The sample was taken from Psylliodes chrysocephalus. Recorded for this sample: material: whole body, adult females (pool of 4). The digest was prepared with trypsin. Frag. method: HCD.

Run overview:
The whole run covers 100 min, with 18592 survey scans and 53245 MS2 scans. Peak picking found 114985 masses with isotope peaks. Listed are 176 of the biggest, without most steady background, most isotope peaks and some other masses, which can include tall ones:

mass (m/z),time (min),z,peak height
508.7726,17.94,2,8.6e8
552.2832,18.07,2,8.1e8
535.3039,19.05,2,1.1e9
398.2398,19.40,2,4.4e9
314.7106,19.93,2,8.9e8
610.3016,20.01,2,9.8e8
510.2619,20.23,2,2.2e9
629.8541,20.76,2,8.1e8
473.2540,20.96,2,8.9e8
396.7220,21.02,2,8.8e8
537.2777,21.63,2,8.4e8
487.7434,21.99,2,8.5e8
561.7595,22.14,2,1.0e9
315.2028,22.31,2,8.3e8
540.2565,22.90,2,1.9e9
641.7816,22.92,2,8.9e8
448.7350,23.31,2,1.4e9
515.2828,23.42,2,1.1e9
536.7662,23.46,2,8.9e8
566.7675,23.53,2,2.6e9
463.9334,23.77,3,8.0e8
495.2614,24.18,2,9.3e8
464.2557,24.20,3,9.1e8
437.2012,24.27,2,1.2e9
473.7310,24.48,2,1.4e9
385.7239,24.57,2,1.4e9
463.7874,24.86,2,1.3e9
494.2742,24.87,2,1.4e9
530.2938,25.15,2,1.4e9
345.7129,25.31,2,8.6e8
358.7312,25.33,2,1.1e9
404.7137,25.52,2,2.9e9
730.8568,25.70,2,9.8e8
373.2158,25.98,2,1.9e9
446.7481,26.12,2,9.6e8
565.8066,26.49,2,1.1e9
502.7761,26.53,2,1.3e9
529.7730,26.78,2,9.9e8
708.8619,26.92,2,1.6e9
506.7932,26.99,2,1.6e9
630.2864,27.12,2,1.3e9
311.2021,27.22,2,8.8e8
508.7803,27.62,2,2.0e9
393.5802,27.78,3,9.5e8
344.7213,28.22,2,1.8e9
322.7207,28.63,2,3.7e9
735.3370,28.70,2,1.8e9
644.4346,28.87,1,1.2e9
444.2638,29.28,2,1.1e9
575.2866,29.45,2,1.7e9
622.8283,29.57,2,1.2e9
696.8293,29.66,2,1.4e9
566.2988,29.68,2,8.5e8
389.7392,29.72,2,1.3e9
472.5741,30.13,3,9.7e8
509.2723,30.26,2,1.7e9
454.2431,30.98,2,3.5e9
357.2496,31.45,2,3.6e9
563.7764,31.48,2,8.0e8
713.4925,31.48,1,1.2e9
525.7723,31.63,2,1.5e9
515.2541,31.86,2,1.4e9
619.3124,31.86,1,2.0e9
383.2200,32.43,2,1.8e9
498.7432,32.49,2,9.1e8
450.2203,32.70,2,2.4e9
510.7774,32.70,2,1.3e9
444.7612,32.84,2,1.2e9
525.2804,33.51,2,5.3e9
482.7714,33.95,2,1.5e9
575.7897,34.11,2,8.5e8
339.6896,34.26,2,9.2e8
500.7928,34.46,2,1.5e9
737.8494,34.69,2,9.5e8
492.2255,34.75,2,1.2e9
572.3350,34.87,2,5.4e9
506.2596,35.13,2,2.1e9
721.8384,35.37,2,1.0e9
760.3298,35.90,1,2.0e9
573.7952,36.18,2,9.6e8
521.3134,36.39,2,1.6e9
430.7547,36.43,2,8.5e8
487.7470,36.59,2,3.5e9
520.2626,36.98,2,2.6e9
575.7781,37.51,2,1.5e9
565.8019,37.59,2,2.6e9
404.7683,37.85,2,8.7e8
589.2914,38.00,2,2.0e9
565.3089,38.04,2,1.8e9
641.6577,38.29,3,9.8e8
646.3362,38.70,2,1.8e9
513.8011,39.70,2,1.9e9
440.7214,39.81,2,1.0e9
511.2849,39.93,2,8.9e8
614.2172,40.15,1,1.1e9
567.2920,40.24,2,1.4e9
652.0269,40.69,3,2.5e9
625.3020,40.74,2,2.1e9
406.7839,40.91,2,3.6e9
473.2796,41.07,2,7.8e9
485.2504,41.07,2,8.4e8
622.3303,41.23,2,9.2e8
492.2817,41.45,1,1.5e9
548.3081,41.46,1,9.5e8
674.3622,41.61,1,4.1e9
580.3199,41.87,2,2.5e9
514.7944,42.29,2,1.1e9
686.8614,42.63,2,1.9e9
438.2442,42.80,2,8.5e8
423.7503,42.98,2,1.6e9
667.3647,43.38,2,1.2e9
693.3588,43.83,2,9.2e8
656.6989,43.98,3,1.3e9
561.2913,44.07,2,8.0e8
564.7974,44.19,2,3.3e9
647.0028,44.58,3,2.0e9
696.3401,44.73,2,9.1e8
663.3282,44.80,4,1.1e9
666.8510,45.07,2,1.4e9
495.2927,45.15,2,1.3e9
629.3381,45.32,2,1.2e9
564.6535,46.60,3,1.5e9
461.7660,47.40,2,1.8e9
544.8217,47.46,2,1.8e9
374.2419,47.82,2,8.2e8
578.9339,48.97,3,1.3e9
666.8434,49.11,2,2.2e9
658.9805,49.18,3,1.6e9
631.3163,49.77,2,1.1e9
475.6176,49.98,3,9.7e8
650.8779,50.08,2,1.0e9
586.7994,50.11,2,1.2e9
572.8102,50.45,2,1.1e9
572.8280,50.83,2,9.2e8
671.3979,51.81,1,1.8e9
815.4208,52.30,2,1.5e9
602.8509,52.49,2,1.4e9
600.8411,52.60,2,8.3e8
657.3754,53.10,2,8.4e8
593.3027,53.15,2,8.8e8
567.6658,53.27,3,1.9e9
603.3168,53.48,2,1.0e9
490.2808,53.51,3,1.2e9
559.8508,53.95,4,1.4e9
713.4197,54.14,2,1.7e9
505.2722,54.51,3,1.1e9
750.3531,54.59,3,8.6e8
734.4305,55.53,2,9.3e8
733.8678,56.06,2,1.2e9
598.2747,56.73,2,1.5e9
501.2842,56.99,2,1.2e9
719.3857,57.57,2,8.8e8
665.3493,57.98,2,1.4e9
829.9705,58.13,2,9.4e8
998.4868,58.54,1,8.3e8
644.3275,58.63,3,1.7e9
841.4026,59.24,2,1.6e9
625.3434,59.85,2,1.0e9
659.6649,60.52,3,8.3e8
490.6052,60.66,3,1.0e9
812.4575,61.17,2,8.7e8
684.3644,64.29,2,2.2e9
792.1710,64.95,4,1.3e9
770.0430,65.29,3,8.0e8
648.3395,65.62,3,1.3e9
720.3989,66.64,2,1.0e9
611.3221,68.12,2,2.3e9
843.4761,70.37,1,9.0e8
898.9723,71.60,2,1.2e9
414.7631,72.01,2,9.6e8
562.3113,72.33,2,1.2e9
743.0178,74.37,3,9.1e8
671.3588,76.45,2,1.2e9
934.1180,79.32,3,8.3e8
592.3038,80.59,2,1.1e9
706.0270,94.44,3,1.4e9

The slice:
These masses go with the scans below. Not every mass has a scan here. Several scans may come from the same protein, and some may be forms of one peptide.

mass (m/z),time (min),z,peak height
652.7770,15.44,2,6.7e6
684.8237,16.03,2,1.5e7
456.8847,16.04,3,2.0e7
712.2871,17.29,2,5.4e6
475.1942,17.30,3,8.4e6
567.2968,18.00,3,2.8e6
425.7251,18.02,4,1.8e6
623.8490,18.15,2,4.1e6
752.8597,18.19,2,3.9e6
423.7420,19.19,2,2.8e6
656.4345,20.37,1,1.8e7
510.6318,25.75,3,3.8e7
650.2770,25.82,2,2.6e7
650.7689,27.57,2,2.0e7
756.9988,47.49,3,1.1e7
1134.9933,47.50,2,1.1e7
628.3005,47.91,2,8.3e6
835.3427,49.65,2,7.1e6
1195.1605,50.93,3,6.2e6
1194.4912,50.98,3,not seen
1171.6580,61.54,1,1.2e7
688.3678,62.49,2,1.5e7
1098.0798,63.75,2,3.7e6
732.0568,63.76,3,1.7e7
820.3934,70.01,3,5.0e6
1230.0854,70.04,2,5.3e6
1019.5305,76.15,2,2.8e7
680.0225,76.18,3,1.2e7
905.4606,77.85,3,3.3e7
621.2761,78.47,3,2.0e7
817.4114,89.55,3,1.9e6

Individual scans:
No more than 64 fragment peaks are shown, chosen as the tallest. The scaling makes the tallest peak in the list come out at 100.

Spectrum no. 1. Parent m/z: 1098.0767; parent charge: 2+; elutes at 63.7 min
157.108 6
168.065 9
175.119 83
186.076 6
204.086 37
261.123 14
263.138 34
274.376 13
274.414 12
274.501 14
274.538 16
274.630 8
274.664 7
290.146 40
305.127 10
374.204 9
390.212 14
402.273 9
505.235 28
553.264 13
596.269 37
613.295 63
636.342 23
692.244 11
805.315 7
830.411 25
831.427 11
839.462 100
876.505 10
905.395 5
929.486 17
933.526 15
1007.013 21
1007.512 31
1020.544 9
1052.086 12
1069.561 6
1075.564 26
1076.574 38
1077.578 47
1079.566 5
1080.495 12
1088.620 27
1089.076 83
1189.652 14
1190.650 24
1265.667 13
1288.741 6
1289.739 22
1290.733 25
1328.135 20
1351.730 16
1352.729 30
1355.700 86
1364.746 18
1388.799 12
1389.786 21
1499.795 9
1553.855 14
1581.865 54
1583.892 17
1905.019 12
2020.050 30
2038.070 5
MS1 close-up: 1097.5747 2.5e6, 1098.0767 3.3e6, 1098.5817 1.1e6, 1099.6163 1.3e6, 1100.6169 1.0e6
Ion assignments: y7 (839.462), b12 (1355.700), y1 (175.119), prec-NH3++ (1089.076), y5 (613.295), b14 (1581.865), y2 (290.146), y5-NH3 (596.269), b18 (2020.050), b7 (830.411), y12 (1364.746), b8 (929.486), y11 (1265.667), b17 (1905.019), y1-H2O (157.108), y18 (2038.070)
Candidates:
* RGIC[+57.0215]TLEVPTIDLIPPEDR selected as M+1 - 90%
Source protein: EGF-like domain-containing protein (PSYICH_LOCUS12196, A0A9P0CZZ8)

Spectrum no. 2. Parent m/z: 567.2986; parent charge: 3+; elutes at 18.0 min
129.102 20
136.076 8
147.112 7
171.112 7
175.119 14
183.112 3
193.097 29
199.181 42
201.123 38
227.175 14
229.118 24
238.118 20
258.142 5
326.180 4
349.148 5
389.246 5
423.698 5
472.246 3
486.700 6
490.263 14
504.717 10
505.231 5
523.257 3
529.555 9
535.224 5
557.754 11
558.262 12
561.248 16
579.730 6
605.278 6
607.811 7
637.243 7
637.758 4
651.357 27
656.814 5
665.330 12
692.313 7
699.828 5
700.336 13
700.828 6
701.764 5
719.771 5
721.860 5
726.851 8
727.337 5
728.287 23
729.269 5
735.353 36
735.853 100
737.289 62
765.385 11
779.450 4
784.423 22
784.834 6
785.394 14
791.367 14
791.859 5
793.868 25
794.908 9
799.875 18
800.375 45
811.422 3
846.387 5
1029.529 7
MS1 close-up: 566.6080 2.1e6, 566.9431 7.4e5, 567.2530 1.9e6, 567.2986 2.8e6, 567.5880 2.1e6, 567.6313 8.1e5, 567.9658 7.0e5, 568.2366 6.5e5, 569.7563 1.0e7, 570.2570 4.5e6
Ion assignments: y7 (651.357), y1-H2O (129.102), y16-NH3++ (785.394), y13++ (665.330), y15++ (765.385), immonium Y (136.076), y1 (147.112), b2 (171.112), y12++ (607.811), y10 (1029.529), y14++ (721.860), y13-NH3++ (656.814), b3 (258.142), y8 (779.450), y7++ (326.180)
Candidates:
* IGSLDNASYKPGGGHVK - 90%
Source protein: Microtubule-associated protein (PSYICH_LOCUS12266, A0A9P0GIK6)

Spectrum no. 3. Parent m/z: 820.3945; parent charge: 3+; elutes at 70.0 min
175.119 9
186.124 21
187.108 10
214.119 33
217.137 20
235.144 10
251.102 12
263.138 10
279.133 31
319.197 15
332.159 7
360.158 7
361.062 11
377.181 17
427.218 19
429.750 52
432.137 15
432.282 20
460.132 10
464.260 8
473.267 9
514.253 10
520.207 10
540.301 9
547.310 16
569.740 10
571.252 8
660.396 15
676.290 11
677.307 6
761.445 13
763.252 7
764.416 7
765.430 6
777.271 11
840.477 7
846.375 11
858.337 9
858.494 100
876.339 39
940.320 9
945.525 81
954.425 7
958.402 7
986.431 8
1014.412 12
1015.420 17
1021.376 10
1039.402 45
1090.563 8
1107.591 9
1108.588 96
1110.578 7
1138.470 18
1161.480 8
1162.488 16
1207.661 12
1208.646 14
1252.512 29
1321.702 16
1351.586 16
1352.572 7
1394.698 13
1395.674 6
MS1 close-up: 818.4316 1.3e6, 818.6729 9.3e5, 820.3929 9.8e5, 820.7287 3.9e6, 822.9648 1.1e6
Ion assignments: y8 (858.494), y10 (1108.588), y9 (945.525), y8++ (429.750), b9 (1039.402), b8 (876.339), VN internal (214.119), b11 (1252.512), VN-CO internal (186.124), y4 (432.282), PTLD internal (427.218), b10 (1138.470), YVN internal (377.181), b12 (1351.586), y5 (547.310), y12 (1321.702), y3 (319.197), y6 (660.396), y7 (761.445), YS internal (251.102), y11 (1207.661), YV-CO internal (235.144), b2 (187.108), YV internal (263.138), y9++ (473.267), b8-H2O (858.337), PTLDL internal (540.301), y9-H2O++ (464.260), b7 (763.252), y8-H2O (840.477)
Candidates:
* VSGDEDC[+57.0215]LYVNVYSPTLDLTAK - 75%
* another sequence or form - 25%

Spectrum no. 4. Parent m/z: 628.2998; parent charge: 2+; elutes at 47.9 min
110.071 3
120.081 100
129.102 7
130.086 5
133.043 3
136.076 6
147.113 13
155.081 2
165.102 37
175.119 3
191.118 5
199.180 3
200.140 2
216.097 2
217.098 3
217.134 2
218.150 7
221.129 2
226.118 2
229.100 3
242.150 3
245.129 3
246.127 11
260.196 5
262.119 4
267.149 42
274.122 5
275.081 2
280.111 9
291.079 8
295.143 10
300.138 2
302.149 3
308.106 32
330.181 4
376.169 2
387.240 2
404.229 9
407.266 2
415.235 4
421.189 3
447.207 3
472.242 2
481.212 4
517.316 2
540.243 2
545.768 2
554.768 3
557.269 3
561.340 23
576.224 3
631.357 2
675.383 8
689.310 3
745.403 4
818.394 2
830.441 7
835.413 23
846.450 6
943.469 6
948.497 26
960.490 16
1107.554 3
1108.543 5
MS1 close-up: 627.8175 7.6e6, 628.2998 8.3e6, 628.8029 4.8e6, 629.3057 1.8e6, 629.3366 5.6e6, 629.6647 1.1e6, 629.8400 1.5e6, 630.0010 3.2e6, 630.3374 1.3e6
Ion assignments: immonium F (120.081), b2 (308.106), y8 (948.497), y5 (561.340), y7 (835.413), y1 (147.113), C[+57.0215]I-CO internal (246.127), a2 (280.111), y6 (675.383), y1-H2O (129.102), y2 (260.196), y1-NH3 (130.086), C[+57.0215]I internal (274.122), PGFI internal (415.235), b3 (421.189), PGF internal (302.149), y9++ (554.768), immonium C(cam) (133.043), y3 (407.266), PG internal (155.081), y7-NH3 (818.394), C[+57.0215]N internal (275.081)
Candidates:
* FC[+57.0215]IC[+57.0215]NPGFIK - 99%
Source protein: EGF-like domain-containing protein (PSYICH_LOCUS12196, A0A9P0CZZ8)

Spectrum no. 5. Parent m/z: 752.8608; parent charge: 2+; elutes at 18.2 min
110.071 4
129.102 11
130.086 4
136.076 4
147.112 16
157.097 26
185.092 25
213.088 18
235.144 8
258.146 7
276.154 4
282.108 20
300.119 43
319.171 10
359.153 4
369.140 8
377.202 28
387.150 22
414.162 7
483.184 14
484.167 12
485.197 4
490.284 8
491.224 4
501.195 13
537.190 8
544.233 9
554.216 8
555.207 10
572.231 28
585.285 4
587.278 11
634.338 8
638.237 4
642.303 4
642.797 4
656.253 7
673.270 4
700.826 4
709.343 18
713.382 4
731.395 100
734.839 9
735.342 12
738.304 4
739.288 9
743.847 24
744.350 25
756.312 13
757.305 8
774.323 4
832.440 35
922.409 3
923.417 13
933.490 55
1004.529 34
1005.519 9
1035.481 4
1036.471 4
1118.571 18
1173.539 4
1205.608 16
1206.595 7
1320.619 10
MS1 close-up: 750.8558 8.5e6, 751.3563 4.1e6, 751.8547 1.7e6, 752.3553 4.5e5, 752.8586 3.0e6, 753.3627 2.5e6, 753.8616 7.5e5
Ion assignments: y7 (731.395), y9 (933.490), b3 (300.119), y8 (832.440), y10 (1004.529), b6 (572.231), y3 (377.202), a2 (157.097), b2 (185.092), prec-NH3++ (744.350), prec-H2O++ (743.847), b4 (387.150), b3-H2O (282.108), y14++ (709.343), PD internal (213.088), y11 (1118.571), y12 (1205.608), y1 (147.112), b5-H2O (483.184), b5 (501.195), b8-H2O (756.312), b5-NH3 (484.167), y1-H2O (129.102), y13 (1320.619), b6-NH3 (555.207), a6 (544.233), y4 (490.284), b4-H2O (369.140), b6-H2O (554.216), y6 (634.338), b8-NH3 (757.305), y2-H2O (258.146), b7-NH3 (656.253), PDSN internal (414.162), y2 (276.154), b8 (774.323), a4 (359.153), PGSITE internal (585.285), y7-H2O (713.382), y14-NH3++ (700.826), PDSNA internal (485.197), y1-NH3 (130.086), b7 (673.270)
Candidates:
* SPDSNATTPGSITEK - 99%
Source protein: Microtubule-associated protein (PSYICH_LOCUS12266, A0A9P0GIK6)

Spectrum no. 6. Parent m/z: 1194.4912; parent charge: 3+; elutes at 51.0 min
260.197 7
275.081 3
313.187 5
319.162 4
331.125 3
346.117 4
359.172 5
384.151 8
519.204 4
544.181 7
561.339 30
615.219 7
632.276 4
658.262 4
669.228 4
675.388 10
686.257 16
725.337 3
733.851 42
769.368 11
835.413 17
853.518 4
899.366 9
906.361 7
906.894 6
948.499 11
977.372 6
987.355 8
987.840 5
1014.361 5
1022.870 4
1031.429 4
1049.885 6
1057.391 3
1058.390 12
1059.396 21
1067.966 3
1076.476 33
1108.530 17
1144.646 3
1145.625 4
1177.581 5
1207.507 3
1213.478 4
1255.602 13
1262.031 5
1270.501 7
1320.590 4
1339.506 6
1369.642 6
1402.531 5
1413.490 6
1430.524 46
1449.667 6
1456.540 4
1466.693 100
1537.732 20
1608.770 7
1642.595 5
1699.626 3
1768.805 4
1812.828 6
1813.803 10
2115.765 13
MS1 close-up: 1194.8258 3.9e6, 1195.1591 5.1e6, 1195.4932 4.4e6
Against scan 4, the neutral mass is about 2325.87 Da heavier. Recurring here: scan 4's y2, y5, y6, y7 and y8.
Ion assignments: y12 (1466.693), b13 (1430.524), y12++ (733.851), y19++ (1076.476), y5 (561.339), b9 (1059.396), y13 (1537.732), y9 (1108.530), y7 (835.413), y10 (1255.602), b20 (2115.765), b20++ (1058.390), y8 (948.499), y13++ (769.368), y6 (675.388), b8 (899.366), PN[+0.9840]GN internal (384.151), b18++ (987.355), PN[+0.9840]GNC[+57.0215]A internal (615.219), y14 (1608.770), PN[+0.9840]GNC[+57.0215] internal (544.181), y2 (260.197), b12 (1270.501), b20-NH3++ (1049.885), b13-NH3 (1413.490), y12-NH3 (1449.667), y11 (1369.642), b19-NH3++ (1014.361), a13 (1402.531), PNF internal (359.172), b15 (1642.595), y23++ (1262.031), b19++ (1022.870), PNFC[+57.0215] internal (519.204), b11 (1213.478), NC[+57.0215]A internal (346.117), y15 (1768.805), y19-NH3++ (1067.966), NC[+57.0215] internal (275.081), b3 (331.125), b16 (1699.626), y12-NH3++ (725.337)
Candidates:
* NSETC[+57.0215]VAHC[+57.0215]PGGC[+57.0215]PN[+0.9840]GNC[+57.0215]AAPNFC[+57.0215]IC[+57.0215]NPGFIK - 95%
Source protein: EGF-like domain-containing protein (PSYICH_LOCUS12196, A0A9P0CZZ8)

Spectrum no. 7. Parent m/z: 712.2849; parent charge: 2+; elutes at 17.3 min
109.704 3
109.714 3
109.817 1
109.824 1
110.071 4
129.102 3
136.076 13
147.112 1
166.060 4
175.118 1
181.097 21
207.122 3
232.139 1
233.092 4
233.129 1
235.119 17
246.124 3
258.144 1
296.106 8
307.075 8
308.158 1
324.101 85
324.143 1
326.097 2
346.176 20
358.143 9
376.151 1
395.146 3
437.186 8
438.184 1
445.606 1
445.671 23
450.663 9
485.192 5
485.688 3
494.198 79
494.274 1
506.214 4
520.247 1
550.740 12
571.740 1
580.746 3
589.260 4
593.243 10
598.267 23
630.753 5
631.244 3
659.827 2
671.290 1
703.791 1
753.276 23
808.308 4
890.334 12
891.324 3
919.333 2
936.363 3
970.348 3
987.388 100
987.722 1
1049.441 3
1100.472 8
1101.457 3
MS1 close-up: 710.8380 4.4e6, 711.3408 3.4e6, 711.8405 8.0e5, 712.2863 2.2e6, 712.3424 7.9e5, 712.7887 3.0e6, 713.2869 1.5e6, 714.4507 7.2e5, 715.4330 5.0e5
Ion assignments: y9 (987.388), b2 (324.101), y9++ (494.198), y7 (753.276), y8++ (445.671), PH internal (235.119), immonium Y (136.076), y8 (890.334), y10++ (550.740), y6 (593.243), y10 (1100.472), a2 (296.106), b3 (437.186), y11++ (630.753), y9-H2O++ (485.192), y5 (506.214), immonium H (110.071), PH-CO internal (207.122), y9-NH3++ (485.688), y1 (175.118), b5 (671.290), y2 (232.139)
Candidates:
* YC[+57.0215]IPHC[+57.0215]SGGC[+57.0215]GR - 99%
Source protein: EGF-like domain-containing protein (PSYICH_LOCUS12196, A0A9P0CZZ8)

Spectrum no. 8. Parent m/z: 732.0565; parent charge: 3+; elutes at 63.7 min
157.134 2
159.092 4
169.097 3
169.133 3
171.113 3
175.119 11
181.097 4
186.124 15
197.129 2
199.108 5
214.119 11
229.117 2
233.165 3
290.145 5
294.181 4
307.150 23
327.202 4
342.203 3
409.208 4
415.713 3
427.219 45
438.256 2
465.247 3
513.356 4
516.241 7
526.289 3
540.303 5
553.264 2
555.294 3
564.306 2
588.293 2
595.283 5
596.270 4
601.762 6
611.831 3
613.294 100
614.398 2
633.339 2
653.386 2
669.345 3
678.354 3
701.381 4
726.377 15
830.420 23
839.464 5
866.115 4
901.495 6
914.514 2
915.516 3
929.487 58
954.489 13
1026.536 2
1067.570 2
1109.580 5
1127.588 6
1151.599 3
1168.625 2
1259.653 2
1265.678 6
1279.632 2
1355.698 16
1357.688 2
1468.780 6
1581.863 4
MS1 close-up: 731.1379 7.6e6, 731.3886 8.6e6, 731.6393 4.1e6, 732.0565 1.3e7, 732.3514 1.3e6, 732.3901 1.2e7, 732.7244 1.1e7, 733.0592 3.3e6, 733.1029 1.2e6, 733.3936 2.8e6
Ion assignments: y5 (613.294), b8 (929.487), EVPT internal (427.219), b7 (830.420), y5++ (307.150), b12 (1355.698), y6 (726.377), y8 (954.489), y1 (175.119), y4 (516.241), b13 (1468.780), b10 (1127.588), a8 (901.495), y11 (1265.678), y7 (839.464), b10-H2O (1109.580), y5-H2O (595.283), PT internal (199.108), y2 (290.145), PTIDL internal (540.303), b14 (1581.863), b6 (701.381), PT-H2O internal (181.097), y5-NH3 (596.270), b12++ (678.354), b8++ (465.247), b12-H2O++ (669.345), b11-H2O++ (611.831), b10-H2O++ (555.294), y10-NH3 (1151.599), GI internal (171.113), VP-CO internal (169.133), b7++ (415.713), LEV internal (342.203), b5 (588.293), y9 (1067.570), VP internal (197.129), EV internal (229.117), y10 (1168.625), y11++ (633.339), b9 (1026.536), PTIDLI internal (653.386)
Candidates:
* RGIC[+57.0215]TLEVPTIDLIPPEDR - 99%
Source protein: EGF-like domain-containing protein (PSYICH_LOCUS12196, A0A9P0CZZ8)

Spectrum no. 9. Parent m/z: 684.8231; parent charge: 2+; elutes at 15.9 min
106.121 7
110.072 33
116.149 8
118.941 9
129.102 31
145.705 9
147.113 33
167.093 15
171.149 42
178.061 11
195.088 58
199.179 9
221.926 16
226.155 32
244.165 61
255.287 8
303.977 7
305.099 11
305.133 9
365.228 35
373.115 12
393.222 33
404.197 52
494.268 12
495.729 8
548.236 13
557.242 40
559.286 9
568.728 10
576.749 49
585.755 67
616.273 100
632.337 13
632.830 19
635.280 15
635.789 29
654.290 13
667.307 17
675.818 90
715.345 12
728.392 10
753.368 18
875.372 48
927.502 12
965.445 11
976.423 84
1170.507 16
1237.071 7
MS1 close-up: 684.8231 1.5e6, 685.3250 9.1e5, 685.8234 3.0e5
Ion assignments: y5 (616.273), prec-H2O++ (675.818), y8 (976.423), y10++ (585.755), y2 (244.165), GH internal (195.088), y3 (404.197), y10-H2O++ (576.749), y7 (875.372), a2 (171.149), y9++ (557.242), a4 (365.228), y1 (147.113), b4 (393.222), immonium H (110.072), y2-H2O (226.155), y1-H2O (129.102), b7 (753.368), y10 (1170.507), y11++ (635.280), GH-CO internal (167.093), y9-H2O++ (548.236), b6 (654.290), y6 (715.345), b5 (494.268), PDC[+57.0215] internal (373.115), b9 (965.445)
Candidates:
* VVGHTC[+57.0215]VPDC[+57.0215]PK - 99%
Source protein: EGF-like domain-containing protein (PSYICH_LOCUS12196, A0A9P0CZZ8)

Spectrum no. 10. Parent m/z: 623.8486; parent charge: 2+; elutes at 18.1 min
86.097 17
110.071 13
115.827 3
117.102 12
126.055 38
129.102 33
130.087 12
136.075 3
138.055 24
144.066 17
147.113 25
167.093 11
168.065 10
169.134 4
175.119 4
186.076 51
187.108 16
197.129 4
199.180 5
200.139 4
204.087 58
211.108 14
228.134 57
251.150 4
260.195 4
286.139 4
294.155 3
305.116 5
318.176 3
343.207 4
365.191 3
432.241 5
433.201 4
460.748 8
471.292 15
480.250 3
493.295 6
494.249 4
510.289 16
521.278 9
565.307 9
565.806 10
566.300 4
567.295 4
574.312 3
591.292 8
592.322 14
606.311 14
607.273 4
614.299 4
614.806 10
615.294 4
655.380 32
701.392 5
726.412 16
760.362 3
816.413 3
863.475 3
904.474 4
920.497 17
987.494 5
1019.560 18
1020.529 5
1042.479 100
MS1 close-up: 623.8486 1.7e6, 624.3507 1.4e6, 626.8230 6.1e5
Ion assignments: b2 (228.134), y1-H2O (129.102), y6 (655.380), y1 (147.113), y10 (1019.560), y9 (920.497), immonium L/I (86.097), y7 (726.412), y10++ (510.289), y4 (471.292), b6 (592.322), b2-NH3 (211.108), immonium H (110.071), y1-NH3 (130.087), y11-NH3++ (565.806), y11-H2O++ (565.307), b5 (521.278), y9++ (460.748), b10 (987.494), y8++ (432.241), a2 (200.139), y2 (260.195), b10++ (494.249), VGHA internal (365.191), y8 (863.475), VGH internal (294.155), y11++ (574.312)
Candidates:
* VQVGHAPSPNLK - 99%
Source protein: Microtubule-associated protein (PSYICH_LOCUS12266, A0A9P0GIK6)

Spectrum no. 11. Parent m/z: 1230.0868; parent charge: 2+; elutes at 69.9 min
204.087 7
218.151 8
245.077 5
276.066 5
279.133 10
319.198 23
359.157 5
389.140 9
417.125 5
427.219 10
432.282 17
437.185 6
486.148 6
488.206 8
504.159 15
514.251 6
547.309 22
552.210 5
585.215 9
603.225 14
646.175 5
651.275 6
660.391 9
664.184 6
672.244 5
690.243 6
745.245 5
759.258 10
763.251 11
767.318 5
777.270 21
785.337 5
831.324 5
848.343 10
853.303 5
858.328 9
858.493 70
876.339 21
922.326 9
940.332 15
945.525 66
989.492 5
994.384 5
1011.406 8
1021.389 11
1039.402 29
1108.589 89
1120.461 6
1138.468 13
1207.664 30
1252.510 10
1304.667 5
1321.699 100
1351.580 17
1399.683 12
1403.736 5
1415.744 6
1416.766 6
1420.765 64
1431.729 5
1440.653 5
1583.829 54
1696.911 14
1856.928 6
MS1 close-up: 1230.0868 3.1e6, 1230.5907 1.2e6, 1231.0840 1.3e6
Ion assignments: y12 (1321.699), y10 (1108.589), y8 (858.493), y9 (945.525), y13 (1420.765), y14 (1583.829), y11 (1207.664), b9 (1039.402), y3 (319.198), y5 (547.309), b8 (876.339), b12 (1351.580), y4 (432.282), b6 (603.225), y15 (1696.911), b10 (1138.468), b9-H2O (1021.389), b7 (763.251), PTLD internal (427.219), a8 (848.343), b11 (1252.510), b8-H2O (858.328), b6-H2O (585.215), y6 (660.391), y2 (218.151), a9 (1011.406), y16 (1856.928), C[+57.0215]LY internal (437.185), b10-H2O (1120.461), DC[+57.0215]LY internal (552.210), b7-H2O (745.245), DE internal (245.077), y12-NH3 (1304.667), y13-NH3 (1403.736), b4 (359.157), GDED internal (417.125), DC[+57.0215] internal (276.066)
Candidates:
* VSGDEDC[+57.0215]LYVNVYSPTLDLTAK - 75%
* another sequence or form - 25%

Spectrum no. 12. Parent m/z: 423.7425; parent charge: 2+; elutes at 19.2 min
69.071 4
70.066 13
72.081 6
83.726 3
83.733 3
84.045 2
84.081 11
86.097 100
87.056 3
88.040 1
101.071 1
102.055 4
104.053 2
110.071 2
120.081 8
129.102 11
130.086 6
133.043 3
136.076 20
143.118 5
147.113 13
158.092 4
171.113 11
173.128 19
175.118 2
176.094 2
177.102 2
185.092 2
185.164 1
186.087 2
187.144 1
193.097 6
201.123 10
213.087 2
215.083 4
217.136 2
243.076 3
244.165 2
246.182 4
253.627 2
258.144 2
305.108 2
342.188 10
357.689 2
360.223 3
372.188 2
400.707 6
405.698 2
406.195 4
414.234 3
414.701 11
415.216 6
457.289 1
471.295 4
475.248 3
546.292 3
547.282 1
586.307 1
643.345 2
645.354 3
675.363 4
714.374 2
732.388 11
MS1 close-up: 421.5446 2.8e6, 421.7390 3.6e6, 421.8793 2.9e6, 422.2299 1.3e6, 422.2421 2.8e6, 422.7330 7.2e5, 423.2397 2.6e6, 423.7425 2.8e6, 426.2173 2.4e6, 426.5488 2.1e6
Ion assignments: immonium L/I (86.097), SL-CO internal (173.128), y1 (147.113), immonium K-NH3 (84.081), b2 (171.113), y7 (732.388), y1-H2O (129.102), SL internal (201.123), y1-NH3 (130.086), immonium V (72.081), a2 (143.118), y2 (246.182), y6 (675.363), y4 (475.248), y3 (360.223), prec-H2O++ (414.234), immonium N (87.056), b3 (258.144), y7-H2O (714.374), y7-H2O++ (357.689), immonium D (88.040)
Candidates:
* IGSLDNVK selected as M+1 - 99%
Source protein: Microtubule-associated protein (PSYICH_LOCUS12266, A0A9P0GIK6)

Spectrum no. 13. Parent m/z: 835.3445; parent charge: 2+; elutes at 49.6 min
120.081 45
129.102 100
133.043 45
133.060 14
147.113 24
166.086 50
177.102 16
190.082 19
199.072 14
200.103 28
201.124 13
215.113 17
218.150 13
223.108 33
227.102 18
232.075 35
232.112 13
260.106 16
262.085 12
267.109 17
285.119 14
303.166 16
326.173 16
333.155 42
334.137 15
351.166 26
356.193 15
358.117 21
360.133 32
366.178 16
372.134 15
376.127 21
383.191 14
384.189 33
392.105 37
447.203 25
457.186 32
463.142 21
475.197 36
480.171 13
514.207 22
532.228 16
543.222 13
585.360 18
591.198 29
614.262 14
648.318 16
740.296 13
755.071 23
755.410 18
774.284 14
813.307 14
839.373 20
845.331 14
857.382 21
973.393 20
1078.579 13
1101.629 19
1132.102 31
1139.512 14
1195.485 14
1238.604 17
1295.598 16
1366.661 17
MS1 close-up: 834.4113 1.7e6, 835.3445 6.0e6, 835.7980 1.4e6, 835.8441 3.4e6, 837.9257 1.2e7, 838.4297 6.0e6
Ion assignments: y1 (166.086), immonium F (120.081), immonium C(cam) (133.043), y3-H2O (333.155), C[+57.0215]AC[+57.0215] internal (392.105), b5 (475.197), y2 (223.108), b5-H2O (457.186), C[+57.0215]AQ internal (360.133), y3 (351.166), a5 (447.203), b6-H2O (514.207), C[+57.0215]AC[+57.0215]A internal (463.142), b4 (376.127), b4-H2O (358.117), b9 (857.382), b9-H2O (839.373), PEV internal (326.173), y3-NH3 (334.137), y11 (1195.485), y7 (813.307), VGPE internal (383.191), b8-H2O (740.296)
Candidates:
* GGTC[+57.0215]VGPEVC[+57.0215]AC[+57.0215]AQGF - 90%
Source protein: EGF-like domain-containing protein (PSYICH_LOCUS12196, A0A9P0CZZ8)

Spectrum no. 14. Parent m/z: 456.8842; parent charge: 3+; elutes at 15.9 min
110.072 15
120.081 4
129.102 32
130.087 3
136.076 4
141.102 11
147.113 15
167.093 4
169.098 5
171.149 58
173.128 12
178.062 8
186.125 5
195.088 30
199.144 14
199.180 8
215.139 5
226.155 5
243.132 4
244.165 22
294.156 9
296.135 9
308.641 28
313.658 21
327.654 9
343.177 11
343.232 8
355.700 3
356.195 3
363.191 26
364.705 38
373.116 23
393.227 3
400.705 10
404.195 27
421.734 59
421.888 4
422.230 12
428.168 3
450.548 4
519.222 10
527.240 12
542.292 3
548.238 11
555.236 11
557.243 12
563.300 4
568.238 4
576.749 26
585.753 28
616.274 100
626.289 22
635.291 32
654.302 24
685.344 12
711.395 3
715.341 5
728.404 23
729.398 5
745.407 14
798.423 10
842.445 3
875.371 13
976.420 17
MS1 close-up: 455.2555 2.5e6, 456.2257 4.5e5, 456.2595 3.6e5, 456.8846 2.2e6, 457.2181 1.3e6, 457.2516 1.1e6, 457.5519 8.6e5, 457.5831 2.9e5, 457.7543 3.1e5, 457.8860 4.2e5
The same neutral mass as scan 9, in a different charge state and at about the same time. Recurring here: that scan's y3, y5, y6, y7, y8, y9++, y10++ and y11++.
Ion assignments: y5 (616.274), a2 (171.149), y1-H2O (129.102), y11++ (635.291), GH internal (195.088), y10++ (585.753), y5++ (308.641), y3 (404.195), y10-H2O++ (576.749), b6 (654.302), PDC[+57.0215] internal (373.116), y11-H2O++ (626.289), y2 (244.165), y8 (976.420), immonium H (110.072), y1 (147.113), b2 (199.144), y7 (875.371), y9++ (557.243), y9-H2O++ (548.238), y4 (519.222), VGH internal (294.156), b6++ (327.654), GHT internal (296.135), y2-H2O (226.155), y6 (715.341), GH-CO internal (167.093), y1-NH3 (130.087), b4 (393.227)
Candidates:
* VVGHTC[+57.0215]VPDC[+57.0215]PK - 99%
Source protein: EGF-like domain-containing protein (PSYICH_LOCUS12196, A0A9P0CZZ8)

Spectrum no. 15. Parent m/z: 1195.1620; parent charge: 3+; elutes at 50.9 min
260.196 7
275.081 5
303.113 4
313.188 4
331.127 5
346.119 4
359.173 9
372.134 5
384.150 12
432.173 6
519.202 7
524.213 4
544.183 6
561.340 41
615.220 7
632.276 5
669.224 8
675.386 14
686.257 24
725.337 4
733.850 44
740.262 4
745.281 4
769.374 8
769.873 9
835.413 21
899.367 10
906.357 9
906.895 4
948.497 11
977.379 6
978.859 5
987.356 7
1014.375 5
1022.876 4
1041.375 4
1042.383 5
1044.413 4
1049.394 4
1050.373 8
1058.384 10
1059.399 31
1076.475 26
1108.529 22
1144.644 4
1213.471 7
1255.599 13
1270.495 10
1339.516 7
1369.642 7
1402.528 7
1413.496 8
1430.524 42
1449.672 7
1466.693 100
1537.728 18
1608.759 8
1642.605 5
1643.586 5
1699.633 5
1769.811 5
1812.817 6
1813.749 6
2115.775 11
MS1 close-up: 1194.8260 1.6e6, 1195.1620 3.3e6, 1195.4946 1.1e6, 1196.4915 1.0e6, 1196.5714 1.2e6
Ion assignments: y12 (1466.693), y12++ (733.850), b13 (1430.524), y5 (561.340), b9 (1059.399), y19++ (1076.475), y9 (1108.529), y7 (835.413), y13 (1537.728), y6 (675.386), y10 (1255.599), PN[+0.9840]GN internal (384.150), y8 (948.497), b20 (2115.775), b8 (899.367), b12 (1270.495), b20++ (1058.384), PNF internal (359.173), y13++ isotope (769.873), b13-NH3 (1413.496), y14 (1608.759), y13++ (769.374), PN[+0.9840]GNC[+57.0215]A internal (615.220), b18++ (987.356), y12-NH3 (1449.672), y11 (1369.642), y2 (260.196), PNFC[+57.0215] internal (519.202), a13 (1402.528), b11 (1213.471), PN[+0.9840]GNC[+57.0215] internal (544.183), b4 (432.173), b15 (1642.605), b16 (1699.633), C[+57.0215]NP internal (372.134), b3 (331.127), NC[+57.0215] internal (275.081), b19++ (1022.876), b7-NH3 (745.281), NC[+57.0215]A internal (346.119), b20-H2O++ (1049.394), y12-NH3++ (725.337), C[+57.0215]AA internal (303.113)
Candidates:
* NSETC[+57.0215]VAHC[+57.0215]PGGC[+57.0215]PN[+0.9840]GNC[+57.0215]AAPNFC[+57.0215]IC[+57.0215]NPGFIK selected as M+2 - 90%
Source protein: EGF-like domain-containing protein (PSYICH_LOCUS12196, A0A9P0CZZ8)

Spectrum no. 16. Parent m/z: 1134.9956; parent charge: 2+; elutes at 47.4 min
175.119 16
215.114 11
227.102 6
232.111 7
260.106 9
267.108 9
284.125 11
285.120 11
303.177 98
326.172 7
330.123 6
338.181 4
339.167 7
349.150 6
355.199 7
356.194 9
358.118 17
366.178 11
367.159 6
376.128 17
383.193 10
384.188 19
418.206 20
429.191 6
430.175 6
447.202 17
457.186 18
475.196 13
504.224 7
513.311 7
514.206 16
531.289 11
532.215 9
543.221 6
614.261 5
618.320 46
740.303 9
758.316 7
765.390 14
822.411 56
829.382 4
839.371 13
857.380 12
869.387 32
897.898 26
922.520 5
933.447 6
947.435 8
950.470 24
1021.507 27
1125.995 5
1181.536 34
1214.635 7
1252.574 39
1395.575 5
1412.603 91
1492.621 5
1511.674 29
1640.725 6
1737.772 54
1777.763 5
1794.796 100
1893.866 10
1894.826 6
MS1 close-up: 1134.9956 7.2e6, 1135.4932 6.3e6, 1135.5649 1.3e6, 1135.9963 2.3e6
Relative to scan 13, the neutral mass is about 599.30 Da heavier. Recurring here: scan 13's b4, b5 and b9. Moved by the same mass: scan 13's y1 to 765.390 (y6 here), y2 to 822.411 (y7 here), y3 to 950.470 (y8 here), y7 to 1412.603 (y12 here), y11 to 1794.796 (y16 here).
Ion assignments: y16 (1794.796), y2 (303.177), y12 (1412.603), y7 (822.411), y15 (1737.772), y5 (618.320), y11 (1252.574), y10 (1181.536), y15++ (869.387), y13 (1511.674), y9 (1021.507), y16++ (897.898), y8 (950.470), y3 (418.206), b5-H2O (457.186), b4 (376.128), b4-H2O (358.118), a5 (447.202), y1 (175.119), b6-H2O (514.206), y6 (765.390), b5 (475.196), b9-H2O (839.371), b9 (857.380), GPE internal (284.125), y4 (531.289), y17 (1893.866), VGPE internal (383.193), C[+57.0215]V internal (260.106), b8-H2O (740.303), b6 (532.215), y17++ (947.435), a6 (504.224), C[+57.0215]V-CO internal (232.111), PEV internal (326.172), b8 (758.316), y8-NH3 (933.447), PE internal (227.102), y14 (1640.725), prec-H2O++ (1125.995), y12-NH3 (1395.575), y16-NH3 (1777.763)
Candidates:
* GGTC[+57.0215]VGPEVC[+57.0215]AC[+57.0215]AQGFSLDQR - 99%
Source protein: EGF-like domain-containing protein (PSYICH_LOCUS12196, A0A9P0CZZ8)

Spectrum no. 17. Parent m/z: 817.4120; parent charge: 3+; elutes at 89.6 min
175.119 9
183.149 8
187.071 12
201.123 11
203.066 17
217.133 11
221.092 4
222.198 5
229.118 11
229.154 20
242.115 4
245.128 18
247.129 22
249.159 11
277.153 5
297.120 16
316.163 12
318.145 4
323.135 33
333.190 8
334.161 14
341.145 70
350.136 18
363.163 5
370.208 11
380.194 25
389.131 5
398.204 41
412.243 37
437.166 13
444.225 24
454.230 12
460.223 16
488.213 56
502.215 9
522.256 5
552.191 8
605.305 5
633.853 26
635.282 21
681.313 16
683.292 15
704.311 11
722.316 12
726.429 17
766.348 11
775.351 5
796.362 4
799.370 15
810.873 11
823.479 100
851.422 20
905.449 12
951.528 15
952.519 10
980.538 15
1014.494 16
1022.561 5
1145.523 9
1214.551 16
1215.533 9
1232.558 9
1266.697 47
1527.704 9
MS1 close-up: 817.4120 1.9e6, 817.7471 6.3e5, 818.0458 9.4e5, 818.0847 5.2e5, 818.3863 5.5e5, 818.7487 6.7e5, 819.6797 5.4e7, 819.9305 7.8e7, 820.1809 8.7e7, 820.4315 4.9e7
Ion assignments: y7 (823.479), b3 (341.145), b4 (488.213), y11 (1266.697), y7++ (412.243), b3-H2O (323.135), y11++ (633.853), PFAQ internal (444.225), b5 (635.282), PF internal (245.128), YEG internal (350.136), y6 (726.429), a4 (460.223), y8 (951.528), SYEG internal (437.166), EG internal (187.071), PFA internal (316.163), b6 (722.316), b6-H2O (704.311), PF-CO internal (217.133), y1 (175.119)
Candidates:
* [-17.0265]-QTQFFSYEGIPFAQPPINNLR - 99%
Source protein: Carboxylic ester hydrolase (PSYICH_LOCUS11233, A0A9P0GJ99)

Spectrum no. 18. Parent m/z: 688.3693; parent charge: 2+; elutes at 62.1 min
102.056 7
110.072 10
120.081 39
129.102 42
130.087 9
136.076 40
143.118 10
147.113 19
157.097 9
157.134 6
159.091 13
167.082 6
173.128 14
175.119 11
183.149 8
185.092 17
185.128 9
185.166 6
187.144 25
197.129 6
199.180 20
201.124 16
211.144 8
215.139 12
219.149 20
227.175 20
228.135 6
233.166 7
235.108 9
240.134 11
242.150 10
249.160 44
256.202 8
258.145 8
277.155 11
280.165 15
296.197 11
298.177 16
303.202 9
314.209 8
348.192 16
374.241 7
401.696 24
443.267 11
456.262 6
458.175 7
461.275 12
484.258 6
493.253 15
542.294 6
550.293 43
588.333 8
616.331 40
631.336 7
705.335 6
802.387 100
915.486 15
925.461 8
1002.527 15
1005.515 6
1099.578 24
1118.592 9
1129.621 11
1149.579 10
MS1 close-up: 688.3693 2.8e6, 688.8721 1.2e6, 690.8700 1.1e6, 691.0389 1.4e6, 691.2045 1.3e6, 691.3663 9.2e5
Ion assignments: y7 (802.387), immonium F (120.081), y7++ (401.696), b2 (227.175), a2 (199.180), LSF internal (348.192), y8 (915.486), y4 (493.253), b4 (461.275), b3-H2O (296.197), y1 (175.119), b4-H2O (443.267), y10 (1149.579), b3 (314.209), y6 (705.335)
Candidates:
* LLSFIPPDGNFR - 99%
Source protein: MHD domain-containing protein (PSYICH_LOCUS11202, A0A9P0CZA3)

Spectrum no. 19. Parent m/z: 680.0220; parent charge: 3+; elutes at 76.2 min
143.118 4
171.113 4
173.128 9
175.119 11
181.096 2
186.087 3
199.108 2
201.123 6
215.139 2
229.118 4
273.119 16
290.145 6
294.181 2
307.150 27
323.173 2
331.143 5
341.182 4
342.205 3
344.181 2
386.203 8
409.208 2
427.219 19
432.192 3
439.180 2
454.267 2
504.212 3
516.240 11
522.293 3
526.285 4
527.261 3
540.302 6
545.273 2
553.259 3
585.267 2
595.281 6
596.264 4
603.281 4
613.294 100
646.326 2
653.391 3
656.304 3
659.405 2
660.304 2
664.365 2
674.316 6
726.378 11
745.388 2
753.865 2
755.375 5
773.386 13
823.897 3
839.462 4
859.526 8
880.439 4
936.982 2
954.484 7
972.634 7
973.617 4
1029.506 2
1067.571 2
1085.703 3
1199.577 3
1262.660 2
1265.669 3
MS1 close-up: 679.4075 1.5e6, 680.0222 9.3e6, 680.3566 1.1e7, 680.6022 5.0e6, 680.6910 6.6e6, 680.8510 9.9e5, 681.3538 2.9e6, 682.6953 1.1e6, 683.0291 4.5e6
Relative to scan 8, this peptide measures about 156.10 Da lighter. Shared peaks include scan 8's y4, y5, y5++, y6, y7, y8, y9 and y11. Shifted by that mass: scan 8's b5 to 432.192 (b4 here), b6 to 545.273 (b5 here), b7 to 674.316 (b6 here), b8 to 773.386 (b7 here).
Ion assignments: y5 (613.294), y5++ (307.150), EVPT internal (427.219), y2-NH3 (273.119), b7 (773.386), y6 (726.378), y1 (175.119), y4 (516.240), y8 (954.484), y5-H2O (595.281), PTIDL internal (540.302), y2 (290.145), EV-CO internal (201.123), b6 (674.316), b7-H2O (755.375), b3 (331.143), a2 (143.118), EV internal (229.118), y7 (839.462), y5-NH3 (596.264), b2 (171.113), C[+57.0215]TLE internal (504.212), LEV internal (342.205), b5-H2O (527.261), b6-H2O (656.304), b4 (432.192), PTIDLI internal (653.391), y11 (1265.669), a7 (745.388), y9 (1067.571), TLE internal (344.181), PPED internal (439.180), PT-H2O internal (181.096), PT internal (199.108), b5 (545.273), a6 (646.326), TL internal (215.139)
Candidates:
* GIC[+57.0215]TLEVPTIDLIPPEDR - 99%
Source protein: EGF-like domain-containing protein (PSYICH_LOCUS12196, A0A9P0CZZ8)

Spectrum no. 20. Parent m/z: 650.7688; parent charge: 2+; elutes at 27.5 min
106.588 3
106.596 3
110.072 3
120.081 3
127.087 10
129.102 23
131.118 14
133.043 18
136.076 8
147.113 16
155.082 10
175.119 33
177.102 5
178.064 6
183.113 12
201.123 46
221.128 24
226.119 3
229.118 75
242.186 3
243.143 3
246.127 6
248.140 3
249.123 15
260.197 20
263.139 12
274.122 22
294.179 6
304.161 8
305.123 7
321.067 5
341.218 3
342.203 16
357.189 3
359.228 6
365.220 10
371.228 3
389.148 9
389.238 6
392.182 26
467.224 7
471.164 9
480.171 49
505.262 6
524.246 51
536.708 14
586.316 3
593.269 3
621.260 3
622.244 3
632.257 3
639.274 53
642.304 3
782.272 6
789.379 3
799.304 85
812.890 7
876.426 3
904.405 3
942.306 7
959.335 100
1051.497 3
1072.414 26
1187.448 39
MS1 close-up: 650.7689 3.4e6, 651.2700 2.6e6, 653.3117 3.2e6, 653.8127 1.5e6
Ion assignments: y7 (959.335), y6 (799.304), b2 (229.118), y5 (639.274), y4 (524.246), y7++ (480.171), a2 (201.123), y9 (1187.448), y1 (175.119), y8 (1072.414), IC[+57.0215] internal (274.122), immonium C(cam) (133.043), b3 (342.203), y8++ (536.708), DIC[+57.0215] internal (389.148), y7-H2O++ (471.164), y2 (304.161), immonium Y (136.076), y7-NH3 (942.306), y3 (467.224), IC[+57.0215]-CO internal (246.127), y6-NH3 (782.272), C[+57.0215]C[+57.0215] internal (321.067), y5-H2O (621.260), y5-NH3 (622.244)
Candidates:
* IDIC[+57.0215]C[+57.0215]N[+0.9840]GYER - 99%
Source protein: EGF-like domain-containing protein (PSYICH_LOCUS12196, A0A9P0CZZ8)

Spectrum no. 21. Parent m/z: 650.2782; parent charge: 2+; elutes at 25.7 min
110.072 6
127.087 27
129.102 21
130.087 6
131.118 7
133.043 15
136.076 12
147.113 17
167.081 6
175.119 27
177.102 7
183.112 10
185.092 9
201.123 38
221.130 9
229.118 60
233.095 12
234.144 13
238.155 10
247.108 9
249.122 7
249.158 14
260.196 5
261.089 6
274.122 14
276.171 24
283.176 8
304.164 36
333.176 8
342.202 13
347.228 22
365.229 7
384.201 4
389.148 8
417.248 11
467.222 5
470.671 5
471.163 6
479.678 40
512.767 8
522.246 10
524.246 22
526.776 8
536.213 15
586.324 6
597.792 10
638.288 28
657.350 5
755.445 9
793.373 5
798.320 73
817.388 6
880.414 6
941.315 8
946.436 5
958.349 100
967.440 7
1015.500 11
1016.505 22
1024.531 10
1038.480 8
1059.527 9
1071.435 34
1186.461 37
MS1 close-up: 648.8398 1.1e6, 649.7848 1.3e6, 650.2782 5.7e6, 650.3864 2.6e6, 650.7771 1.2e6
Compared with scan 20, this peptide measures about 0.98 Da lighter. The peaks in common include scan 20's b2, b3, y1, y2, y3 and y4. Shifted by that mass, divided by the ion's charge: that scan's y5 to 638.288, y6 to 798.320, y7 to 958.349, y7++ to 479.678, y8 to 1071.435.
Ion assignments: y7 (958.349), y6 (798.320), b2 (229.118), y7++ (479.678), a2 (201.123), y9 (1186.461), y2 (304.164), y8 (1071.435), y5 (638.288), y1 (175.119), y4 (524.246), immonium C(cam) (133.043), IC[+57.0215] internal (274.122), b3 (342.202), immonium Y (136.076), DIC[+57.0215] internal (389.148), y7-NH3 (941.315), y7-NH3++ (471.163), y7-H2O++ (470.671), y3 (467.222)
Candidates:
* IDIC[+57.0215]C[+57.0215]NGYER - 99%
Source protein: EGF-like domain-containing protein (PSYICH_LOCUS12196, A0A9P0CZZ8)

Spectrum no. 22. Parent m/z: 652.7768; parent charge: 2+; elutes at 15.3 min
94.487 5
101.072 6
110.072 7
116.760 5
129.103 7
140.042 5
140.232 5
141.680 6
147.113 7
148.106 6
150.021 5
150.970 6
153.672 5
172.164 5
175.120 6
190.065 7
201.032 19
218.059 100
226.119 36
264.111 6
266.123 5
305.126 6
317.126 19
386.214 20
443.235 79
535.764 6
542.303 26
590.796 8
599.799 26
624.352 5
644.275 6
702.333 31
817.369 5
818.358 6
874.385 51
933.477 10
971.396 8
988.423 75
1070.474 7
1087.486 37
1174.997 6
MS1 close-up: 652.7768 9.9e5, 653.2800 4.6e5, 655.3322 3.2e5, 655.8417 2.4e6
Ion assignments: b2 (218.059), y4 (443.235), y9 (988.423), y8 (874.385), y10 (1087.486), y6 (702.333), y5 (542.303), y3 (386.214), b3 (317.126), y9-NH3 (971.396), a2 (190.065), y10-NH3 (1070.474), y1 (175.120), y7 (817.369)
Candidates:
* GC[+57.0215]VNGDC[+57.0215]VGPNR - 99%
Source protein: EGF-like domain-containing protein (PSYICH_LOCUS12196, A0A9P0CZZ8)

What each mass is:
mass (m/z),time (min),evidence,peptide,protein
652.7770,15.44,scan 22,GC[+57.0215]VNGDC[+57.0215]VGPNR,EGF-like domain-containing protein (A0A9P0CZZ8)
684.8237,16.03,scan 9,VVGHTC[+57.0215]VPDC[+57.0215]PK,EGF-like domain-containing protein (A0A9P0CZZ8)
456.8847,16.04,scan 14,VVGHTC[+57.0215]VPDC[+57.0215]PK,EGF-like domain-containing protein (A0A9P0CZZ8)
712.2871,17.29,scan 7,YC[+57.0215]IPHC[+57.0215]SGGC[+57.0215]GR,EGF-like domain-containing protein (A0A9P0CZZ8)
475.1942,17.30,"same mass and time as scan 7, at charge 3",YC[+57.0215]IPHC[+57.0215]SGGC[+57.0215]GR,EGF-like domain-containing protein (A0A9P0CZZ8)
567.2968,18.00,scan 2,IGSLDNASYKPGGGHVK,Microtubule-associated protein (A0A9P0GIK6)
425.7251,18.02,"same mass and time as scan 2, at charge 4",IGSLDNASYKPGGGHVK,Microtubule-associated protein (A0A9P0GIK6)
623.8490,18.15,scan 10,VQVGHAPSPNLK,Microtubule-associated protein (A0A9P0GIK6)
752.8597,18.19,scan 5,SPDSNATTPGSITEK,Microtubule-associated protein (A0A9P0GIK6)
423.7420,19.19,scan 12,IGSLDNVK selected as M+1,Microtubule-associated protein (A0A9P0GIK6)
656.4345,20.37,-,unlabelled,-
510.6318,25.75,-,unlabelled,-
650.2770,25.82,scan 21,IDIC[+57.0215]C[+57.0215]NGYER,EGF-like domain-containing protein (A0A9P0CZZ8)
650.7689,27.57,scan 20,IDIC[+57.0215]C[+57.0215]N[+0.9840]GYER,EGF-like domain-containing protein (A0A9P0CZZ8)
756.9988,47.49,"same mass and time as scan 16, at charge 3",GGTC[+57.0215]VGPEVC[+57.0215]AC[+57.0215]AQGFSLDQR,EGF-like domain-containing protein (A0A9P0CZZ8)
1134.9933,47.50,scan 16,GGTC[+57.0215]VGPEVC[+57.0215]AC[+57.0215]AQGFSLDQR,EGF-like domain-containing protein (A0A9P0CZZ8)
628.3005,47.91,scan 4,FC[+57.0215]IC[+57.0215]NPGFIK,EGF-like domain-containing protein (A0A9P0CZZ8)
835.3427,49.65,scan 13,GGTC[+57.0215]VGPEVC[+57.0215]AC[+57.0215]AQGF,EGF-like domain-containing protein (A0A9P0CZZ8)
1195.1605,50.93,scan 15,NSETC[+57.0215]VAHC[+57.0215]PGGC[+57.0215]PN[+0.9840]GNC[+57.0215]AAPNFC[+57.0215]IC[+57.0215]NPGFIK selected as M+2,EGF-like domain-containing protein (A0A9P0CZZ8)
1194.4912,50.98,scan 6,NSETC[+57.0215]VAHC[+57.0215]PGGC[+57.0215]PN[+0.9840]GNC[+57.0215]AAPNFC[+57.0215]IC[+57.0215]NPGFIK,EGF-like domain-containing protein (A0A9P0CZZ8)
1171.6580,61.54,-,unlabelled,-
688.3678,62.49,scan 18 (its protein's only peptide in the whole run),LLSFIPPDGNFR,MHD domain-containing protein (A0A9P0CZA3) (rests on one peptide)
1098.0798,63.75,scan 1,RGIC[+57.0215]TLEVPTIDLIPPEDR selected as M+1,EGF-like domain-containing protein (A0A9P0CZZ8)
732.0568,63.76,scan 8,RGIC[+57.0215]TLEVPTIDLIPPEDR,EGF-like domain-containing protein (A0A9P0CZZ8)
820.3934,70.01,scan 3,VSGDEDC[+57.0215]LYVNVYSPTLDLTAK (uncertain),-
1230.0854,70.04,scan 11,VSGDEDC[+57.0215]LYVNVYSPTLDLTAK (uncertain),-
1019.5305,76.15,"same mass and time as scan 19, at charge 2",GIC[+57.0215]TLEVPTIDLIPPEDR,EGF-like domain-containing protein (A0A9P0CZZ8)
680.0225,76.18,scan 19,GIC[+57.0215]TLEVPTIDLIPPEDR,EGF-like domain-containing protein (A0A9P0CZZ8)
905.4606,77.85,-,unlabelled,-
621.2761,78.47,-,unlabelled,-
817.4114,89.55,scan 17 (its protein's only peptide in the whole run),[-17.0265]-QTQFFSYEGIPFAQPPINNLR,Carboxylic ester hydrolase (A0A9P0GJ99) (rests on one peptide)

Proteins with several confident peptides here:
- Scans 1, 4, 6, 7, 8, 9, 13, 14, 15, 16, 19, 20, 21 and 22: 10 peptides of EGF-like domain-containing protein (PSYICH_LOCUS12196, A0A9P0CZZ8). These scans cover residues 38-56, 73-82, 156-188, 219-242 and 291-322 of its 352 residues.
- Scans 2, 5, 10 and 12: 4 peptides of Microtubule-associated protein (PSYICH_LOCUS12266, A0A9P0GIK6). These scans cover residues 399-413, 421-432, 438-454 and 559-566 of its 665 residues.